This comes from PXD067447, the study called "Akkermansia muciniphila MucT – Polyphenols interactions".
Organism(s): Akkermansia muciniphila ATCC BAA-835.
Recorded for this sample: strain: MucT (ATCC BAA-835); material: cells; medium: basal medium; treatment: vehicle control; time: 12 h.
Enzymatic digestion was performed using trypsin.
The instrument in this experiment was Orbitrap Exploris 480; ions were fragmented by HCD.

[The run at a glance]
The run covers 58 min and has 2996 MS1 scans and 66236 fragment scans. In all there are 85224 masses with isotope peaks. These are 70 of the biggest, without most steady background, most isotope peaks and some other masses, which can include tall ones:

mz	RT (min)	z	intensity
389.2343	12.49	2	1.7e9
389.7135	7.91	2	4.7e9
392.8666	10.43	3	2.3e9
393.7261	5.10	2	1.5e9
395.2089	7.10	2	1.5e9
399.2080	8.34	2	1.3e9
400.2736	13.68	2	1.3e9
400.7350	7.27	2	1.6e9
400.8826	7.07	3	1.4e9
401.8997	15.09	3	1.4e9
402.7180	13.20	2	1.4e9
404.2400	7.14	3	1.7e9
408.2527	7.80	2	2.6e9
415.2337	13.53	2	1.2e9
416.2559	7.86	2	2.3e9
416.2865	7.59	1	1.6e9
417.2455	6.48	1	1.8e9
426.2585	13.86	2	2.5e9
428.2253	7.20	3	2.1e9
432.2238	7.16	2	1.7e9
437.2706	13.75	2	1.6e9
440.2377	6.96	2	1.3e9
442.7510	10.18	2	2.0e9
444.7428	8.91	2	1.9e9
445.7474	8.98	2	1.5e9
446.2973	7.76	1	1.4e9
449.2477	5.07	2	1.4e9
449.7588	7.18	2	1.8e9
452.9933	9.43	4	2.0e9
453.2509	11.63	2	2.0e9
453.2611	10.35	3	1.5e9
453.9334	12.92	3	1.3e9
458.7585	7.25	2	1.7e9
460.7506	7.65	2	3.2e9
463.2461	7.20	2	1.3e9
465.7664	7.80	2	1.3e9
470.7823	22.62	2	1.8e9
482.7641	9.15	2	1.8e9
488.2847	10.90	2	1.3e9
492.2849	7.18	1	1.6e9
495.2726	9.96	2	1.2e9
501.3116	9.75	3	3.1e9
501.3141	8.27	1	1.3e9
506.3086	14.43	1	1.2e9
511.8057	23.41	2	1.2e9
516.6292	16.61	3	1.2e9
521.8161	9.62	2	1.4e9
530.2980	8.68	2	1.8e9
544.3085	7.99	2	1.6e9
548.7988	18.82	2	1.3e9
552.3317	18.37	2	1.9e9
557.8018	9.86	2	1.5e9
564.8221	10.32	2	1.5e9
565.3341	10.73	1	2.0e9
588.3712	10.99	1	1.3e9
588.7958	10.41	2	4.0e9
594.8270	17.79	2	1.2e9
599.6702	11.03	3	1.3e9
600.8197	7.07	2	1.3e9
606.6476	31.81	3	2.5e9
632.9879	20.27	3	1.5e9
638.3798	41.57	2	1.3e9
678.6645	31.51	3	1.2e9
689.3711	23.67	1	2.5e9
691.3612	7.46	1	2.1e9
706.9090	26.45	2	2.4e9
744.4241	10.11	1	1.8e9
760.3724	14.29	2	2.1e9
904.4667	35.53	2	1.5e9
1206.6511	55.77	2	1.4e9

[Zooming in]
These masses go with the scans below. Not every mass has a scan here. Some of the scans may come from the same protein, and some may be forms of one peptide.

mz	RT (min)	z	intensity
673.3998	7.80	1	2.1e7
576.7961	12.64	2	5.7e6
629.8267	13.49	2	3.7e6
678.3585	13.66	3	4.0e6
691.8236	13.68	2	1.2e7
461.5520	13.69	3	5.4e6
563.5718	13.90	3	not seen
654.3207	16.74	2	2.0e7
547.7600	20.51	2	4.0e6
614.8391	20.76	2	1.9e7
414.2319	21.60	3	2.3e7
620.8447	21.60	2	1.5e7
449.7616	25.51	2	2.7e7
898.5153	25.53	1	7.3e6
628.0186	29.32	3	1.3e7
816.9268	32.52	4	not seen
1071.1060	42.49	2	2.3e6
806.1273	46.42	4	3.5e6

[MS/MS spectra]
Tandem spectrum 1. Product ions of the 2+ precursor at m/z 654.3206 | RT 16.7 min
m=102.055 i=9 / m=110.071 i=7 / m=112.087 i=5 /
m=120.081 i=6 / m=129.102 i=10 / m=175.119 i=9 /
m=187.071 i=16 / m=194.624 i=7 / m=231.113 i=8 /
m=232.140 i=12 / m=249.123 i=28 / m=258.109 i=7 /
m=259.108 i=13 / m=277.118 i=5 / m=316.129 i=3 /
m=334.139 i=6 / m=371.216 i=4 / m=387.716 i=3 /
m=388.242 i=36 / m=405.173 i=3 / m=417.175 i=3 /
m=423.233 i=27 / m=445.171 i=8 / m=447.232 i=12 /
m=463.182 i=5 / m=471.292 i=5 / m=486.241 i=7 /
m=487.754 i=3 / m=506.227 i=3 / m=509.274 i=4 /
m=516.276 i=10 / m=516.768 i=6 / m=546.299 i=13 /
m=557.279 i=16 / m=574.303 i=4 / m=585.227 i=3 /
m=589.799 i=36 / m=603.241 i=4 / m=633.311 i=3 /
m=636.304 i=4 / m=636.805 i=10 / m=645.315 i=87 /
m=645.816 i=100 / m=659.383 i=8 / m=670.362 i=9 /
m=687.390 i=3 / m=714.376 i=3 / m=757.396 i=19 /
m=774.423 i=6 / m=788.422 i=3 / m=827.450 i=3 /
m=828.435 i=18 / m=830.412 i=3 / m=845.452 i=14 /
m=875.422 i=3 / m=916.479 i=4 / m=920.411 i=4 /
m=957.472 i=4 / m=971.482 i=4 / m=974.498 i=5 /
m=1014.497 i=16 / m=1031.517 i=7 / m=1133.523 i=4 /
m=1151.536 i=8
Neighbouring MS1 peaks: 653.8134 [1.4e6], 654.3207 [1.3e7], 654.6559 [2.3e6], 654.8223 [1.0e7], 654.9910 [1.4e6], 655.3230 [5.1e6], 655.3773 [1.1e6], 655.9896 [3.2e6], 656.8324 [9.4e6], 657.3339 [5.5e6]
Proposed peptide: EFGEASLADRGR (confident)
Protein: 2-oxoisovalerate dehydrogenase subunit alpha (Amuc_0887, B2UQI5)
Matched peaks: {"a1": 102.055, "Imm-R-NH3": 112.087, "Imm-F": 120.081, "y1": 175.119, "internal GE": 187.071, "y2": 232.140, "a2": 249.123, "internal GEA": 258.109, "b2-H2O": 259.108, "b2": 277.118, "b3-H2O": 316.129, "b3": 334.139, "y3-NH3": 371.216, "y7^2": 387.716, "y3": 388.242, "internal FGEA": 405.173, "y8^2": 423.233, "b4-H2O": 445.171, "b4": 463.182, "y4-NH3": 486.241, "y9^2": 487.754, "y5-NH3": 557.279, "y5": 574.303, "y11^2": 589.799, "b6-H2O": 603.241, "p-H2O^2": 645.315, "p-H2O^2+i": 645.816, "y6-NH3": 670.362, "y6": 687.390, "y7-NH3": 757.396, "y7": 774.423, "y8-H2O": 827.450, "y8-NH3": 828.435, "y8": 845.452, "y9-NH3": 957.472, "y9": 974.498, "y10-NH3": 1014.497, "y10": 1031.517, "b11": 1133.523}

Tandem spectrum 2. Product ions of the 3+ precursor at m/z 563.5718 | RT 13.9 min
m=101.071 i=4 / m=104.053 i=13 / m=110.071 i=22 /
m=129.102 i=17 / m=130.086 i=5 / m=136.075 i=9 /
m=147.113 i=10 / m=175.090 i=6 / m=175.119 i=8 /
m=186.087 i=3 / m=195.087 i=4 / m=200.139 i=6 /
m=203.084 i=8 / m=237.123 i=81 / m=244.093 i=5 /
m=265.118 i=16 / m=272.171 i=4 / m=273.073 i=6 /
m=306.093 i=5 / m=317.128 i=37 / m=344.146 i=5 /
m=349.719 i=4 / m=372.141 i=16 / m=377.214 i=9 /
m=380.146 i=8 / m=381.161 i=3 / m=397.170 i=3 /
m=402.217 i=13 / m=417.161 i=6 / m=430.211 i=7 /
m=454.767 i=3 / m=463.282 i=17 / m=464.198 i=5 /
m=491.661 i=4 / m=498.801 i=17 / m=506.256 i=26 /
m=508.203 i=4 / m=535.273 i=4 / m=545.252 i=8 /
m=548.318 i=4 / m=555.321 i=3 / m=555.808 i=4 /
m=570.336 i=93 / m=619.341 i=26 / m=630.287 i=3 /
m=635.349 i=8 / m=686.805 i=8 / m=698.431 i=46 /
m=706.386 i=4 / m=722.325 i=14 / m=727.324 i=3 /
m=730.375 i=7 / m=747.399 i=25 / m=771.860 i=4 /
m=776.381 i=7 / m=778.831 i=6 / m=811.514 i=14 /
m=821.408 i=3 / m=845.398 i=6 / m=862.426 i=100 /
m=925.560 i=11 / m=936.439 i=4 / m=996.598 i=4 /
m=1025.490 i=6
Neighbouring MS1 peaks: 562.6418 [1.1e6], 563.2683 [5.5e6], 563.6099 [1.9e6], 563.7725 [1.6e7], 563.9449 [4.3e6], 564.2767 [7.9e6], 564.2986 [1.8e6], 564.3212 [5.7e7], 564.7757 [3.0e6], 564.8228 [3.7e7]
Proposed peptide: MCGHGEHDDASYIPR via the M+1 peak (fairly confident)
Protein: 2-oxoisovalerate dehydrogenase subunit alpha (Amuc_0887, B2UQI5)
Matched peaks: {"Imm-M": 104.053, "Imm-H": 110.071, "Imm-Y": 136.075, "y1": 175.119, "y2": 272.171, "b9^2": 491.661, "y4": 548.318, "y11^2": 630.287, "y5": 635.349, "y6": 706.386, "y13^2": 727.324, "y14^2": 778.831, "y7": 821.408, "y8": 936.439}

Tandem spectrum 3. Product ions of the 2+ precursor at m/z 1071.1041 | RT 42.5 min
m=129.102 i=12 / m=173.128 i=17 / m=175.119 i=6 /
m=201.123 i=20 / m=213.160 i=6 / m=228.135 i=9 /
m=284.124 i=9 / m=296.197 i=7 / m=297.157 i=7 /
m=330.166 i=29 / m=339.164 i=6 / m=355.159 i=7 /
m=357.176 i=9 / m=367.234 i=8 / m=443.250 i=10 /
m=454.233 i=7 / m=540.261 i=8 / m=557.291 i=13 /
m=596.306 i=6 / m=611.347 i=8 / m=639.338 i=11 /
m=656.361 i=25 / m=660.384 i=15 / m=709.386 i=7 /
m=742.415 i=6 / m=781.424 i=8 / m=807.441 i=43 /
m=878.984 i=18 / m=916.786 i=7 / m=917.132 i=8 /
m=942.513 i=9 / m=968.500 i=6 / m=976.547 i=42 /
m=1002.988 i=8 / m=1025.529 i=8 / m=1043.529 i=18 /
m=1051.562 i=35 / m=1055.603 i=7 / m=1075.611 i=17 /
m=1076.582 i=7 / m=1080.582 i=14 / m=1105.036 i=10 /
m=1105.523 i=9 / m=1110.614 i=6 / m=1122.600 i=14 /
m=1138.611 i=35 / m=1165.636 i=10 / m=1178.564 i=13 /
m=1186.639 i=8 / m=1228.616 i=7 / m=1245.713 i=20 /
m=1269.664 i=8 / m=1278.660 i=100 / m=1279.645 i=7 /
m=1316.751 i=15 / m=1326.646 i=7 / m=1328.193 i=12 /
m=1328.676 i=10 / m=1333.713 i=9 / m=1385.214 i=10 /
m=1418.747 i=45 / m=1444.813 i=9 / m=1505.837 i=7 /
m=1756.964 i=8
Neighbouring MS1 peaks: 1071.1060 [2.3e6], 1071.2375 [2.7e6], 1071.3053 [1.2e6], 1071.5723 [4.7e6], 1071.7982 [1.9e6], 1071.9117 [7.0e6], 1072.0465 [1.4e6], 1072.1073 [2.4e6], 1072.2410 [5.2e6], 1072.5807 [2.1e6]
Proposed peptide: IVTAPTNGAAGIVPAVLNYATK (fairly confident)
Protein: L-serine dehydratase (Amuc_1268, B2URK8)
Matched peaks: {"y1-H2O": 129.102, "b2": 213.160, "b3-H2O": 296.197, "b4-H2O": 367.234, "y5": 596.306, "y6": 709.386, "b9-H2O": 807.441, "y18^2": 878.984, "y9": 976.547, "y10": 1075.611, "b13": 1165.636, "y12": 1245.713, "y13": 1316.751, "y15": 1444.813, "y18": 1756.964}
Probably mixed in: SLELNVPEGIGLSGEKGIPAQAPFPGPYFVK (3+), giving b2 201.123, b3 330.166, b4 443.250, b5 557.291, b6 656.361, y9 1051.562, y10 1122.600, y13 1418.747

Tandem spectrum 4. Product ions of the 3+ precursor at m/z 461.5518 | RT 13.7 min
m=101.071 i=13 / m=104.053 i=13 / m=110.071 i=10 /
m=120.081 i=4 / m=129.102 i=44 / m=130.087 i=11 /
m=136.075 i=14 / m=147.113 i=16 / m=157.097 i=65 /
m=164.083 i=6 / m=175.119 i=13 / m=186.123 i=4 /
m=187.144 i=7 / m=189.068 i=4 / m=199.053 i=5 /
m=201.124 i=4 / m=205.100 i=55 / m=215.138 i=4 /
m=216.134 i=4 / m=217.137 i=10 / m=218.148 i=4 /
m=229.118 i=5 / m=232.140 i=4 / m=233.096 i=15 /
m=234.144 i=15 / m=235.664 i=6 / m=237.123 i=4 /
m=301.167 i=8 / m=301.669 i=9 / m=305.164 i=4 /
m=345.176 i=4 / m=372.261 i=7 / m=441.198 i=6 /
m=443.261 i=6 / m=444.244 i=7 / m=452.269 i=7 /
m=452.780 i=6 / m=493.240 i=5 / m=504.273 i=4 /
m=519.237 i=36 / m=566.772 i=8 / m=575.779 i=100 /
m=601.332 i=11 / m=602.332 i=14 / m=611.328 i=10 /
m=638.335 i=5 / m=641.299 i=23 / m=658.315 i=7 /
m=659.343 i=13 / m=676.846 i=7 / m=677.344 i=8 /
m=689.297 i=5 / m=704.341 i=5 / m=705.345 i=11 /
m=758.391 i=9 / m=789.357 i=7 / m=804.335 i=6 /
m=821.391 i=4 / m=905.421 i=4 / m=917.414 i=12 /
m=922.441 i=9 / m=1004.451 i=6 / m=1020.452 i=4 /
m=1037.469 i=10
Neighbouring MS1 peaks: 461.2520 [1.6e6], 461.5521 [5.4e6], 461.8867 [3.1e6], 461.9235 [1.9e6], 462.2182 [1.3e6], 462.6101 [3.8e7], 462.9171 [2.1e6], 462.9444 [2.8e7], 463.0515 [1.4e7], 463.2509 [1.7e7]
Proposed peptide: TMLDTGRDMQSK (confident)
Protein: L-serine dehydratase (Amuc_1268, B2URK8)
Matched peaks: {"Imm-Q": 101.071, "Imm-M": 104.053, "y1-H2O": 129.102, "y1-NH3": 130.087, "y1": 147.113, "internal LD-CO": 201.124, "a2": 205.100, "y2-H2O": 216.134, "internal LD": 229.118, "b2": 233.096, "y2": 234.144, "y3-NH3": 345.176, "y4": 493.240, "y9^2": 519.237, "y10-H2O^2": 566.772, "y10^2": 575.779, "y11^2": 641.299, "y7": 821.391, "y8-NH3": 905.421, "y8": 922.441, "y9": 1037.469}

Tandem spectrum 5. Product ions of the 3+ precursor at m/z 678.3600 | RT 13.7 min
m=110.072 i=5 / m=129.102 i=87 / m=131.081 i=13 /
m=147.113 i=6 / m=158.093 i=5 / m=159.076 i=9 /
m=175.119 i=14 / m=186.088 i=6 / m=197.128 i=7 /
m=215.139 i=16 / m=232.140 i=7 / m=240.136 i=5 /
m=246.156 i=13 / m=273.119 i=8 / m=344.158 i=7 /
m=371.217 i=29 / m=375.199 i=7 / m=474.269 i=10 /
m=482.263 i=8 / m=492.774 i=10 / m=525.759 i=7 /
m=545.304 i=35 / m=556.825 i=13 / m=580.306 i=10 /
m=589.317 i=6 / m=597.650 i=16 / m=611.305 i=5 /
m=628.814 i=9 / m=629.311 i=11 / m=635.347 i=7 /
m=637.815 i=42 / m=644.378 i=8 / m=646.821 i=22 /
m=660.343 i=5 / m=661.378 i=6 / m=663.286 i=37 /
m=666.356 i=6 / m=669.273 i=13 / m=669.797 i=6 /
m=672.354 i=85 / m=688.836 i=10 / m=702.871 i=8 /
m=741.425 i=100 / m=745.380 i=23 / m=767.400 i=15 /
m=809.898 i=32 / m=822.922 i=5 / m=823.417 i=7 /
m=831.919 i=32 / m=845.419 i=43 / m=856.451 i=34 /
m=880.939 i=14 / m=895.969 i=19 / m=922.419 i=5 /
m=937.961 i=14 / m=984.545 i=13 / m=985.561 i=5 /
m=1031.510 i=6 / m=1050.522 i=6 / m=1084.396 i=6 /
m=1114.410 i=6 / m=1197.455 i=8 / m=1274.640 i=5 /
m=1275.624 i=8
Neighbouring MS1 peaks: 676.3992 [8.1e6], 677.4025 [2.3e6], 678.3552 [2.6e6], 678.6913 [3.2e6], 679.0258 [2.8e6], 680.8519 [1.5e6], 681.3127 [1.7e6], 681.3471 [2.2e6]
Proposed peptide: ELKEEYEKKDPVAVAER (confident)
Protein: 2-oxoisovalerate dehydrogenase subunit alpha (Amuc_0887, B2UQI5)
Matched peaks: {"y1-NH3": 158.093, "y1": 175.119, "internal PV": 197.128, "a2": 215.139, "y7^2": 371.217, "y3": 375.199, "y4": 474.269, "b4-H2O": 482.263, "y9^2": 492.774, "y5": 545.304, "y10^2": 556.825, "b9-H2O^2": 580.306, "y15^3": 597.650, "b5-H2O": 611.305, "b5": 629.311, "y16^3": 635.347, "b10-H2O^2": 637.815, "y6": 644.378, "b10^2": 646.821, "p-H2O^3": 672.354, "y12^2": 702.871, "y7": 741.425, "y13^2": 767.400, "y14-H2O^2": 822.922, "y14-H2O^2+i": 823.417, "y14^2": 831.919, "y8": 856.451, "y15^2": 895.969, "y9": 984.545, "b8-H2O": 1031.510, "b10-NH3": 1275.624}

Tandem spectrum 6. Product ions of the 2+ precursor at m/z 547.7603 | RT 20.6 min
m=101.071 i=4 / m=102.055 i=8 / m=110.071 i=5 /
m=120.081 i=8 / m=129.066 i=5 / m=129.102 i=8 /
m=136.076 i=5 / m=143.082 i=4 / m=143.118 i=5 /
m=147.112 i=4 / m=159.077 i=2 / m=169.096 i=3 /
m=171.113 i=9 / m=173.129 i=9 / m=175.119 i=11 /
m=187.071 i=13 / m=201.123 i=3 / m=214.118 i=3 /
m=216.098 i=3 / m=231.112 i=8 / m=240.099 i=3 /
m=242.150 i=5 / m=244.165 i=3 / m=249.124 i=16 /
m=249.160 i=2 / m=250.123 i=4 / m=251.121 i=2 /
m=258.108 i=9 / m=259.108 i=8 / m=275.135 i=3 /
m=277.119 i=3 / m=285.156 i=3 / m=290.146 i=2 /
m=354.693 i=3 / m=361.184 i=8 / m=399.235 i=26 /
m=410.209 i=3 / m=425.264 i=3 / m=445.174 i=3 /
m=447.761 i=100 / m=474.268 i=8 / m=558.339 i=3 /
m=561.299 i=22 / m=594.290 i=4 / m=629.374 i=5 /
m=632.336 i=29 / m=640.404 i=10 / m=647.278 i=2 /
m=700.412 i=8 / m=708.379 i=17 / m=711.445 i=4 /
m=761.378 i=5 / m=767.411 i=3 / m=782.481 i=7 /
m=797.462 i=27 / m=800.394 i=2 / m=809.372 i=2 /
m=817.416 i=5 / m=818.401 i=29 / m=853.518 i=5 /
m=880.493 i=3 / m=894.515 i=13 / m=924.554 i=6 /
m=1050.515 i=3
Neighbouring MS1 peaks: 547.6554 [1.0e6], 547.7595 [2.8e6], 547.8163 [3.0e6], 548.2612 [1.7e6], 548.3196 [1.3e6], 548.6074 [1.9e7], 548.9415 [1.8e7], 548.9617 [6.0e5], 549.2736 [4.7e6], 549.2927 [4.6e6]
Relative to scan 1, the neutral mass is about 213.12 Da lighter. Shared peaks include that scan's b2 and y1. Moved by the same mass: scan 1's y5 to 361.184 (y3 here), y6 to 474.268 (y4 here), y7 to 561.299 (y5 here), y8 to 632.336 (y6 here), y9 to 761.378 (y7 here).
Proposed peptide: EFGEASLADR (confident)
Protein: 2-oxoisovalerate dehydrogenase subunit alpha (Amuc_0887, B2UQI5)
Matched peaks: {"a1": 102.055, "Imm-F": 120.081, "y1": 175.119, "internal GEA-H2O": 240.099, "a2": 249.124, "internal GEA": 258.108, "b2-H2O": 259.108, "b2": 277.119, "y2": 290.146, "y3": 361.184, "b4-H2O": 445.174, "y4": 474.268, "y5": 561.299, "y6": 632.336, "y7": 761.378, "y8-H2O": 800.394, "y8": 818.401}
Probably mixed in: SLPPAAVNGIR (2+), giving b2 201.123, y5 558.339, y6 629.374, y7 700.412, y8 797.462, y9 894.515

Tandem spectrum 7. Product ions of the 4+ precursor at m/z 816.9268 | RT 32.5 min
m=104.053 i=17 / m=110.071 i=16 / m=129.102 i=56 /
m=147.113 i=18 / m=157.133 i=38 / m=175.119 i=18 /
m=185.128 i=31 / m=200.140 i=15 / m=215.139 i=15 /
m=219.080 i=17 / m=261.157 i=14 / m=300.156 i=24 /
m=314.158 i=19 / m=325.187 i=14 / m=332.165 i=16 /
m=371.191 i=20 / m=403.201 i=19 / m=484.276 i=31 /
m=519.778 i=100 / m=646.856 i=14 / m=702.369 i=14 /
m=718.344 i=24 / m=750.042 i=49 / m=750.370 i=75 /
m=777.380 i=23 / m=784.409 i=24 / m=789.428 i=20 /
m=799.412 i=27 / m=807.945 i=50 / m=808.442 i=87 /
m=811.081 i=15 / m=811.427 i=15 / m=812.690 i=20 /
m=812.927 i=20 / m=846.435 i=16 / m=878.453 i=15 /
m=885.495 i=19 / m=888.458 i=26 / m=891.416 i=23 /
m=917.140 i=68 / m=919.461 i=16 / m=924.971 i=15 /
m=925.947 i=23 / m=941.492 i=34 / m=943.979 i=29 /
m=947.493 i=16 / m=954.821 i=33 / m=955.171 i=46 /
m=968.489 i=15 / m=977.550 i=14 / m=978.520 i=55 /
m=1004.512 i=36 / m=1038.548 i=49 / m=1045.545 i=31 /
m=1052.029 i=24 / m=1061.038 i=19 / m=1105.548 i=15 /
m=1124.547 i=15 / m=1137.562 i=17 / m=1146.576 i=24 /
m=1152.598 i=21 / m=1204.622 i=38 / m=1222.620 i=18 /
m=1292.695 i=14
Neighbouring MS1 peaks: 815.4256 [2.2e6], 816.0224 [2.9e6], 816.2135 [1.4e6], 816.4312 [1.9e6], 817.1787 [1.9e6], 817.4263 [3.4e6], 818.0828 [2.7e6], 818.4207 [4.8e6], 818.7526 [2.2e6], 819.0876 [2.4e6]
Proposed peptide: MSIALSSFGKDLKGEAGAELIGDKANADTIGGK (fairly confident)
Protein: PA14 domain-containing protein (Amuc_1342, B2UKP3)
Matched peaks: {"Imm-M": 104.053, "y1-H2O": 129.102, "y1": 147.113, "b2": 219.080, "y3": 261.157, "b3-H2O": 314.158, "b3": 332.165, "internal GAEL": 371.191, "b4": 403.201, "y9": 846.435, "y28^3": 917.140, "y20^2": 943.979, "y30^3": 978.520, "b11": 1137.562, "y12": 1146.576}

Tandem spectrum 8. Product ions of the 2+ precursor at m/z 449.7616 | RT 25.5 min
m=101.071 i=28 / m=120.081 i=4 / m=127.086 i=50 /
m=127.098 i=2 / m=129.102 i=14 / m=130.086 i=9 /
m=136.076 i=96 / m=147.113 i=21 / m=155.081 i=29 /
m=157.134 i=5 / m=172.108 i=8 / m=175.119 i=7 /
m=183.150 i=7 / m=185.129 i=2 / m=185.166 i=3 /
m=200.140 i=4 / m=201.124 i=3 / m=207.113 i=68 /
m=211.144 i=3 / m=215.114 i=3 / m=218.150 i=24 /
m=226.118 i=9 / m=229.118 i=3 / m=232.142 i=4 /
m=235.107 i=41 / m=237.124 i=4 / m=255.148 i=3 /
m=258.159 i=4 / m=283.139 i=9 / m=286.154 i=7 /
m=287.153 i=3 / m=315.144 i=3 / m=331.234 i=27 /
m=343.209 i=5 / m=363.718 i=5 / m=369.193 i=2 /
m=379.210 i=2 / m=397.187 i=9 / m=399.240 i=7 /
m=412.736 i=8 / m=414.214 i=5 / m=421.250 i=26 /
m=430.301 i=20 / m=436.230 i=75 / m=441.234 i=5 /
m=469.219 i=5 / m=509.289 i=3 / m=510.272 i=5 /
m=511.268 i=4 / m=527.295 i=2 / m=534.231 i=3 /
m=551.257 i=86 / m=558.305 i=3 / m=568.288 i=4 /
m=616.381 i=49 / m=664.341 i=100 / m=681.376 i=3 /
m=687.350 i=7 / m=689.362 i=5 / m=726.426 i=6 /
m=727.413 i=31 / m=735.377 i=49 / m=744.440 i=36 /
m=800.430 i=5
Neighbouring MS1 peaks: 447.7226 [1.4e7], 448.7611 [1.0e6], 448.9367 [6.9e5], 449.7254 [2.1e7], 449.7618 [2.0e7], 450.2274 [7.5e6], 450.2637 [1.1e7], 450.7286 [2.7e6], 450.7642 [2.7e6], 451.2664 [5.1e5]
Proposed peptide: GPQWVLAK (confident)
Protein: 2-oxoisovalerate dehydrogenase subunit alpha (Amuc_0887, B2UQI5)
Matched peaks: {"Imm-Q": 101.071, "a2": 127.086, "y1-H2O": 129.102, "y1-NH3": 130.086, "y1": 147.113, "b2": 155.081, "internal LA-CO": 157.134, "internal LA": 185.129, "y2-H2O": 200.140, "y2-NH3": 201.124, "y2": 218.150, "internal PQ": 226.118, "a3": 255.148, "internal WV-CO": 258.159, "b3": 283.139, "internal WV": 286.154, "internal QW-CO": 287.153, "internal QW": 315.144, "y3": 331.234, "internal WVL": 399.240, "y7-NH3^2": 412.736, "internal QWV": 414.214, "y7^2": 421.250, "y4": 430.301, "b4": 469.219, "internal PQWV": 511.268, "internal QWVL": 527.295, "b5-NH3": 551.257, "b5": 568.288, "y5": 616.381, "b6-NH3": 664.341, "b6": 681.376, "y6-NH3": 727.413, "b7-NH3": 735.377, "y6": 744.440}

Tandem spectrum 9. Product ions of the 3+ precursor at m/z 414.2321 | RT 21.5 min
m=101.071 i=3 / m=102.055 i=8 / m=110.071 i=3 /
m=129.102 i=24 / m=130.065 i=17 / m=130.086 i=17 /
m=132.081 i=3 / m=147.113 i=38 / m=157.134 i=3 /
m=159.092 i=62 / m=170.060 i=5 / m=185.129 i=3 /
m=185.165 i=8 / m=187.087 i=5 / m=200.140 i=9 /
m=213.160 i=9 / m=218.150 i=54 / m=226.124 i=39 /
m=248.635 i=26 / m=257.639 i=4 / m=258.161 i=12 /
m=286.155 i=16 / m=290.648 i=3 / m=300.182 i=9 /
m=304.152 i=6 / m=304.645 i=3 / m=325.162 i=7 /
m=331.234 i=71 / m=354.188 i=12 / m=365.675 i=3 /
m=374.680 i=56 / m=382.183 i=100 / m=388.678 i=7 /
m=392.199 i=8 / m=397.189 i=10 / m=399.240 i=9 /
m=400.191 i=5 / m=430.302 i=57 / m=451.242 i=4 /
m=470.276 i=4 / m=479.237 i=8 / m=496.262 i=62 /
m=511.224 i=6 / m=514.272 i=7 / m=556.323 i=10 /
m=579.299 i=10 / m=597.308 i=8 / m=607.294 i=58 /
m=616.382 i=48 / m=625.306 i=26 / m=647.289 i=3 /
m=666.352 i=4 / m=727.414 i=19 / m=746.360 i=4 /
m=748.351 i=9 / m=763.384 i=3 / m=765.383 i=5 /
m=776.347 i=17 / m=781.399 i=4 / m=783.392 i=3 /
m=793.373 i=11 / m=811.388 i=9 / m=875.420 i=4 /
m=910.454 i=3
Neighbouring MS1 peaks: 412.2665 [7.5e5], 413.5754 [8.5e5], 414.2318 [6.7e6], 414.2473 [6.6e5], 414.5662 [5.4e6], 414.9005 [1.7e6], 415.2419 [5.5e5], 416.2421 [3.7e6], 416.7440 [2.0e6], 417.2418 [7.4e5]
Relative to scan 8, this peptide measures about 342.17 Da heavier. The peaks in common include scan 8's y1, y2, y3, y4 and y5. Moved by the same mass: that scan's b3 to 625.306 (b6 here), b4 to 811.388 (b7 here), b5 to 910.454 (b8 here).
Proposed peptide: EGRGPQWVLAK (confident)
Protein: 2-oxoisovalerate dehydrogenase subunit alpha (Amuc_0887, B2UQI5)
Matched peaks: {"Imm-Q": 101.071, "a1": 102.055, "y1-H2O": 129.102, "y1-NH3": 130.086, "y1": 147.113, "internal LA-CO": 157.134, "Imm-W": 159.092, "internal LA": 185.129, "internal VL-CO": 185.165, "y2-H2O": 200.140, "internal VL": 213.160, "y2": 218.150, "internal WV-CO": 258.161, "internal WV": 286.155, "y5-NH3^2": 300.182, "b6-H2O^2": 304.152, "b6-NH3^2": 304.645, "b3-H2O": 325.162, "y3": 331.234, "b4-H2O": 382.183, "b7-H2O^2": 397.189, "internal WVL": 399.240, "b4": 400.191, "y4": 430.302, "internal WVLA": 470.276, "b5-H2O": 479.237, "y10^2": 556.323, "a6": 597.308, "b6-H2O": 607.294, "y5": 616.382, "b6": 625.306, "y6-NH3": 727.414, "a7": 783.392, "b7-H2O": 793.373, "b7": 811.388, "b8": 910.454}

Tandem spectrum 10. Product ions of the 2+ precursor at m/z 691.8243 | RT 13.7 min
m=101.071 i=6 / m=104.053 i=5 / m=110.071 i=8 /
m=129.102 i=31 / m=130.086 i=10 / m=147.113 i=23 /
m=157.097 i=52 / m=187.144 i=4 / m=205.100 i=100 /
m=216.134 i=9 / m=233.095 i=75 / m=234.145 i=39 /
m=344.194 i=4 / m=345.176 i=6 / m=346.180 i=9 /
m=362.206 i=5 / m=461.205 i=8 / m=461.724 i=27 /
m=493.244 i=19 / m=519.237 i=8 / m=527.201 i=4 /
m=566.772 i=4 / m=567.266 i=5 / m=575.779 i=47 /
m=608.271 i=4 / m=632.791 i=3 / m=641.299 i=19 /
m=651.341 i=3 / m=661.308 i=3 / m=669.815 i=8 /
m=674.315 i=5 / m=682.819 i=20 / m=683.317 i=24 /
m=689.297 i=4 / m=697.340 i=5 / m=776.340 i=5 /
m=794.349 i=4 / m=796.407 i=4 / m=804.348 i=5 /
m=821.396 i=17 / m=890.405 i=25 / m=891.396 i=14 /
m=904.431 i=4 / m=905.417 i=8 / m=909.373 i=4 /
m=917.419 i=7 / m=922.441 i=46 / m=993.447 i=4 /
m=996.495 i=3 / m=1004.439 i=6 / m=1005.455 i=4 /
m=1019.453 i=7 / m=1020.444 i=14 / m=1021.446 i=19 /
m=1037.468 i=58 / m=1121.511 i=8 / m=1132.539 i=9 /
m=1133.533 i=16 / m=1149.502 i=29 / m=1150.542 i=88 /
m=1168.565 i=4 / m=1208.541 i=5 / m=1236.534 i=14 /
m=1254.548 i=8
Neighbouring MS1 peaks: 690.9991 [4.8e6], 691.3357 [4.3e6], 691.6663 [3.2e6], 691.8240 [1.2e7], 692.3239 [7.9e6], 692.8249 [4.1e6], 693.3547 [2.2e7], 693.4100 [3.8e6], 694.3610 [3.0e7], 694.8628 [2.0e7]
The same neutral mass as scan 4, in a different charge state and at about the same time. Recurring here: scan 4's y2, y4, y7, y8, y9, y9^2, y10^2 and y11^2.
Proposed peptide: TMLDTGRDMQSK (confident)
Protein: L-serine dehydratase (Amuc_1268, B2URK8)
Matched peaks: {"Imm-Q": 101.071, "Imm-M": 104.053, "y1-H2O": 129.102, "y1-NH3": 130.086, "y1": 147.113, "a2": 205.100, "y2-H2O": 216.134, "b2": 233.095, "y2": 234.145, "y3-H2O": 344.194, "y3-NH3": 345.176, "b3": 346.180, "y3": 362.206, "b4": 461.205, "y8^2": 461.724, "y4": 493.244, "y9^2": 519.237, "y10-H2O^2": 566.772, "y10-NH3^2": 567.266, "y10^2": 575.779, "y5": 608.271, "y11-NH3^2": 632.791, "y11^2": 641.299, "p-H2O^2": 682.819, "p-NH3^2": 683.317, "y7": 821.396, "b8": 890.405, "y8-H2O": 904.431, "y8-NH3": 905.417, "y8": 922.441, "a9": 993.447, "y9-H2O": 1019.453, "y9-NH3": 1020.444, "b9": 1021.446, "y9": 1037.468, "a10": 1121.511, "y10-H2O": 1132.539, "y10-NH3": 1133.533, "b10": 1149.502, "y10": 1150.542, "a11": 1208.541, "b11": 1236.534}

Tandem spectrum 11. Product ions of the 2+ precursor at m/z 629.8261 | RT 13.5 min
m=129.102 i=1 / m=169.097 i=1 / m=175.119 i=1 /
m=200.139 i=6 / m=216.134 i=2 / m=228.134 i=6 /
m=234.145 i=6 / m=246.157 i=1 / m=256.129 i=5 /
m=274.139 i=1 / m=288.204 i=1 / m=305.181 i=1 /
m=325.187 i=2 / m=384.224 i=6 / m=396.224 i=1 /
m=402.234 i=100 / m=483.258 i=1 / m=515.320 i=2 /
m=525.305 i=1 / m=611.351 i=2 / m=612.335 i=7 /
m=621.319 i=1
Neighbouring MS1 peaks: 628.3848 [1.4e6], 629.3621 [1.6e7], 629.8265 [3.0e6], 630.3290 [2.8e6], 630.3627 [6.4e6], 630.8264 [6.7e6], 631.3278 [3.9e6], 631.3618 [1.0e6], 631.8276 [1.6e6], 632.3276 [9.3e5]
Proposed peptide: AAHRFLEQMR (tentative)
Protein: L-serine dehydratase (Amuc_1268, B2URK8), if the peptide is right
Matched peaks: {"y1": 175.119, "p-NH3^2": 621.319}

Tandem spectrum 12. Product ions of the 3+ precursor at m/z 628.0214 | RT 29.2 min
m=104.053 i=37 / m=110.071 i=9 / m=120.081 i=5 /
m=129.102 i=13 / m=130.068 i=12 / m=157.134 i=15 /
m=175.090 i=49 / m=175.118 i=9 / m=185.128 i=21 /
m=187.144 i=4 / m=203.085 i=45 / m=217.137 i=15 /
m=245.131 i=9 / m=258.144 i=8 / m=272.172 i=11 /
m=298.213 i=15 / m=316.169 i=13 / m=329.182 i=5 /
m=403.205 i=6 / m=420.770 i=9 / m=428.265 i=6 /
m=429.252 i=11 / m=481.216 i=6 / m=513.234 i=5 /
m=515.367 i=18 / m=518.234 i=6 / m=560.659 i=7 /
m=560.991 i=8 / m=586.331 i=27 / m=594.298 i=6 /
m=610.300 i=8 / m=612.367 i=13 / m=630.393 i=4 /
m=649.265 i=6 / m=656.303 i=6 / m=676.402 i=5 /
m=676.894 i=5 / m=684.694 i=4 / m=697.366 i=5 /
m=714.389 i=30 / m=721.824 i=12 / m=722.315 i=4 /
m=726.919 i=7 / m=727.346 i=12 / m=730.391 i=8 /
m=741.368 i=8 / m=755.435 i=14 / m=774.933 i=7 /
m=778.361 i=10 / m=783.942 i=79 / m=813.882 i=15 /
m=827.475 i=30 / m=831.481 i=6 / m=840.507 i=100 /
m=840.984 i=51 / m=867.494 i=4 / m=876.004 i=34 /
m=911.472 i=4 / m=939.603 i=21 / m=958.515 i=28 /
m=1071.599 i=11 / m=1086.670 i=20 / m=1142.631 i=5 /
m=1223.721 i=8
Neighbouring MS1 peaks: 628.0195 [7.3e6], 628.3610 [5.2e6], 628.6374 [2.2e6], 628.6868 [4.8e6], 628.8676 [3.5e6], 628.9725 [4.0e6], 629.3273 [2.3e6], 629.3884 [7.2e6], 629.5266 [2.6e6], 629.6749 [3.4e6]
Proposed peptide: MALGGTGAHFVPLDKVIR (fairly confident)
Protein: L-serine dehydratase (Amuc_1268, B2URK8)
Matched peaks: {"Imm-M": 104.053, "Imm-H": 110.071, "Imm-F": 120.081, "internal AL-CO": 157.134, "a2": 175.090, "y1": 175.118, "internal AL": 185.128, "b2": 203.085, "b3": 316.169, "internal LGGT": 329.182, "y7^2": 420.770, "y4": 515.367, "y16^3": 560.659, "y16^3+i": 560.991, "y10^2": 612.367, "y5": 630.393, "y12^2": 676.402, "y13^2": 726.919, "y14^2": 755.435, "y15-H2O^2": 774.933, "b9-H2O": 778.361, "y15^2": 783.942, "y16-H2O^2": 831.481, "y17-NH3^2": 867.494, "y17^2": 876.004, "y8": 939.603, "y9": 1086.670, "y10": 1223.721}

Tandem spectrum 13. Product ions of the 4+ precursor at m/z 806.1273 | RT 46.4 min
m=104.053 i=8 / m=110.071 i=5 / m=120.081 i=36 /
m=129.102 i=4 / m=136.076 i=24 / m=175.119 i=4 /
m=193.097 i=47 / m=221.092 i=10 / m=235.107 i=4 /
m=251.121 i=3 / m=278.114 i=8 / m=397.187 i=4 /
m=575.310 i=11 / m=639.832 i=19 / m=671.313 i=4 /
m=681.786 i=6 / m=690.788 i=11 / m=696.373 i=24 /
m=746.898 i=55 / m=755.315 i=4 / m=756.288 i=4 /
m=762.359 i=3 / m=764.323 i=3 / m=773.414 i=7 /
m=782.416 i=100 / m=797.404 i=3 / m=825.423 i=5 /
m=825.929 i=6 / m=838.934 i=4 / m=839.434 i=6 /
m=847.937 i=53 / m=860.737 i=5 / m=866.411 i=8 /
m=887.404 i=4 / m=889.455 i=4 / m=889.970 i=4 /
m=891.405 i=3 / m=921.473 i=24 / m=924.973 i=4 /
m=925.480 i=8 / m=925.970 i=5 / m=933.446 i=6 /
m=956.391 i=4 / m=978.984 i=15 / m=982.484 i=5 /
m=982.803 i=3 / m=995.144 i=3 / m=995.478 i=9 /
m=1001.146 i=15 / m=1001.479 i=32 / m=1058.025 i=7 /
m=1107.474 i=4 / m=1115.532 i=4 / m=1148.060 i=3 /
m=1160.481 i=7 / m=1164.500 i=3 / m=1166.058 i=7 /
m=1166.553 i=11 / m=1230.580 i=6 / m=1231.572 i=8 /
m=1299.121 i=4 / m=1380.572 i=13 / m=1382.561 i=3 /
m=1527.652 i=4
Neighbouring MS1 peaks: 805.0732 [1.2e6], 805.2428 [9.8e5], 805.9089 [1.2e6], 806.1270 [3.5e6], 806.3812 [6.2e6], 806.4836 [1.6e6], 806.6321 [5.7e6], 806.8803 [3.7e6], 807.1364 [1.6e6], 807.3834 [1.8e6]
Proposed peptide: GYGFTVHETDGTDFMATLETFRTAVNNAR (confident)
Protein: 2-oxoisovalerate dehydrogenase subunit alpha (Amuc_0887, B2UQI5)
Matched peaks: {"Imm-M": 104.053, "Imm-H": 110.071, "Imm-F": 120.081, "Imm-Y": 136.076, "y1": 175.119, "a2": 193.097, "b2": 221.092, "b3": 278.114, "y10^2": 575.310, "y11^2": 639.832, "b13-H2O^2": 681.786, "b13^2": 690.788, "y12^2": 696.373, "y13^2": 746.898, "b14-H2O^2": 755.315, "b7": 762.359, "b14^2": 764.323, "y14-H2O^2": 773.414, "y14^2": 782.416, "y15-H2O^2": 838.934, "y15-H2O^2+i": 839.434, "y15^2": 847.937, "y23^3": 866.411, "b8": 891.405, "y16^2": 921.473, "y17^2": 978.984, "y27^3": 1001.146, "y27^3+i": 1001.479, "y19^2": 1058.025, "b10": 1107.474, "y20^2": 1115.532, "b11": 1164.500, "y21^2": 1166.058, "y21^2+i": 1166.553, "y22^2": 1230.580, "b13": 1380.572, "b14": 1527.652}

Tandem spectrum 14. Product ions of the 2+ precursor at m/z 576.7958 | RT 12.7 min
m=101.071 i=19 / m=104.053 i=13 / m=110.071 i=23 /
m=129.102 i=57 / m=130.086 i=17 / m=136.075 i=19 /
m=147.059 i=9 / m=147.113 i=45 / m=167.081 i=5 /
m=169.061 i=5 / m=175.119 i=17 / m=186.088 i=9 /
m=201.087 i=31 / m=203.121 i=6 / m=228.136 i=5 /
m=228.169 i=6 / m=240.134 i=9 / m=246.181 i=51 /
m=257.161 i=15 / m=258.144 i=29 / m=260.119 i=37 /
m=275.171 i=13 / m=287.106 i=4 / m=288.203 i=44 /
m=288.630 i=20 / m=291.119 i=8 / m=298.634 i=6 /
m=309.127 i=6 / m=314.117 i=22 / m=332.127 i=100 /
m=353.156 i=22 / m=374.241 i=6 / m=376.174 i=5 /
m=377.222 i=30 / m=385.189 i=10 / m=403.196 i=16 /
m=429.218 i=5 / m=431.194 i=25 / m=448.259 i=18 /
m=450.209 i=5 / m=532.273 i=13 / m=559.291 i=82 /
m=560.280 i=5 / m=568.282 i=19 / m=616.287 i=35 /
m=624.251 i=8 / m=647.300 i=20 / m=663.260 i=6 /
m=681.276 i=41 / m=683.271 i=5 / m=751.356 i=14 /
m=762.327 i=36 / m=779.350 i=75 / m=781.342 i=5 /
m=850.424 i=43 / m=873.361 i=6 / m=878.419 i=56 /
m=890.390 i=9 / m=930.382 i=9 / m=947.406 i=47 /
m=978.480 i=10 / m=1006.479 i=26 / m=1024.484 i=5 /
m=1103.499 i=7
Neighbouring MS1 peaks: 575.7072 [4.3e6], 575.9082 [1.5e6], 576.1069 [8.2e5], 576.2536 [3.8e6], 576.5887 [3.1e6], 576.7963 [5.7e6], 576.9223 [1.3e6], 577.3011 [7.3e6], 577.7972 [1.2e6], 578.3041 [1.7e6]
Proposed peptide: ARDMAAYVQK (fairly confident)
Protein: PA14 domain-containing protein (Amuc_1342, B2UKP3)
Matched peaks: {"Imm-Q": 101.071, "Imm-M": 104.053, "y1-H2O": 129.102, "y1-NH3": 130.086, "Imm-Y": 136.075, "y1": 147.113, "y2-H2O": 257.161, "y2-NH3": 258.144, "y2": 275.171, "y3": 374.241, "y9-H2O^2": 532.273, "p-NH3^2": 568.282, "b6": 616.287, "a7": 751.356, "b7-NH3": 762.327, "b7": 779.350, "a8": 850.424, "b8": 878.419, "a9": 978.480, "b9": 1006.479}

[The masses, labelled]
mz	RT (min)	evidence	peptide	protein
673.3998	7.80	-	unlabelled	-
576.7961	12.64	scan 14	ARDMAAYVQK	PA14 domain-containing protein (B2UKP3)
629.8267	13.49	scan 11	AAHRFLEQMR (uncertain)	L-serine dehydratase (B2URK8), if the peptide is right
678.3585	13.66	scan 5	ELKEEYEKKDPVAVAER	2-oxoisovalerate dehydrogenase subunit alpha (B2UQI5)
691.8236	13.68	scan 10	TMLDTGRDMQSK	L-serine dehydratase (B2URK8)
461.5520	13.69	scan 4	TMLDTGRDMQSK	L-serine dehydratase (B2URK8)
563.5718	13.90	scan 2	MCGHGEHDDASYIPR via the M+1 peak	2-oxoisovalerate dehydrogenase subunit alpha (B2UQI5)
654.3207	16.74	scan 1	EFGEASLADRGR	2-oxoisovalerate dehydrogenase subunit alpha (B2UQI5)
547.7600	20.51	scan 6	EFGEASLADR	2-oxoisovalerate dehydrogenase subunit alpha (B2UQI5)
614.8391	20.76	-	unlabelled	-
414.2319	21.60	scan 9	EGRGPQWVLAK	2-oxoisovalerate dehydrogenase subunit alpha (B2UQI5)
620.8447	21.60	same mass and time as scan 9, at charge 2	EGRGPQWVLAK	2-oxoisovalerate dehydrogenase subunit alpha (B2UQI5)
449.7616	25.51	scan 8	GPQWVLAK	2-oxoisovalerate dehydrogenase subunit alpha (B2UQI5)
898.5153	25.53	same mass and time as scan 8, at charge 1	GPQWVLAK	2-oxoisovalerate dehydrogenase subunit alpha (B2UQI5)
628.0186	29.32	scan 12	MALGGTGAHFVPLDKVIR	L-serine dehydratase (B2URK8)
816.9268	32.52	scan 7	MSIALSSFGKDLKGEAGAELIGDKANADTIGGK	PA14 domain-containing protein (B2UKP3)
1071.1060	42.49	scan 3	IVTAPTNGAAGIVPAVLNYATK	L-serine dehydratase (B2URK8)
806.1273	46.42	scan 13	GYGFTVHETDGTDFMATLETFRTAVNNAR	2-oxoisovalerate dehydrogenase subunit alpha (B2UQI5)

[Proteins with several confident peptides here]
- Scans 1, 2, 5, 6, 8, 9 and 13: 7 peptides of 2-oxoisovalerate dehydrogenase subunit alpha (Amuc_0887, B2UQI5). These scans cover residues 174-225 and 229-260 of its 312 residues.
- Scans 3, 4, 10 and 12: 3 peptides of L-serine dehydratase (Amuc_1268, B2URK8). These scans cover residues 286-307 and 414-443 of its 459 residues. Scan 11 may belong here too.
- Scans 7 and 14: 2 peptides of PA14 domain-containing protein (Amuc_1342, B2UKP3). These scans cover residues 202-234 and 241-250 of its 312 residues.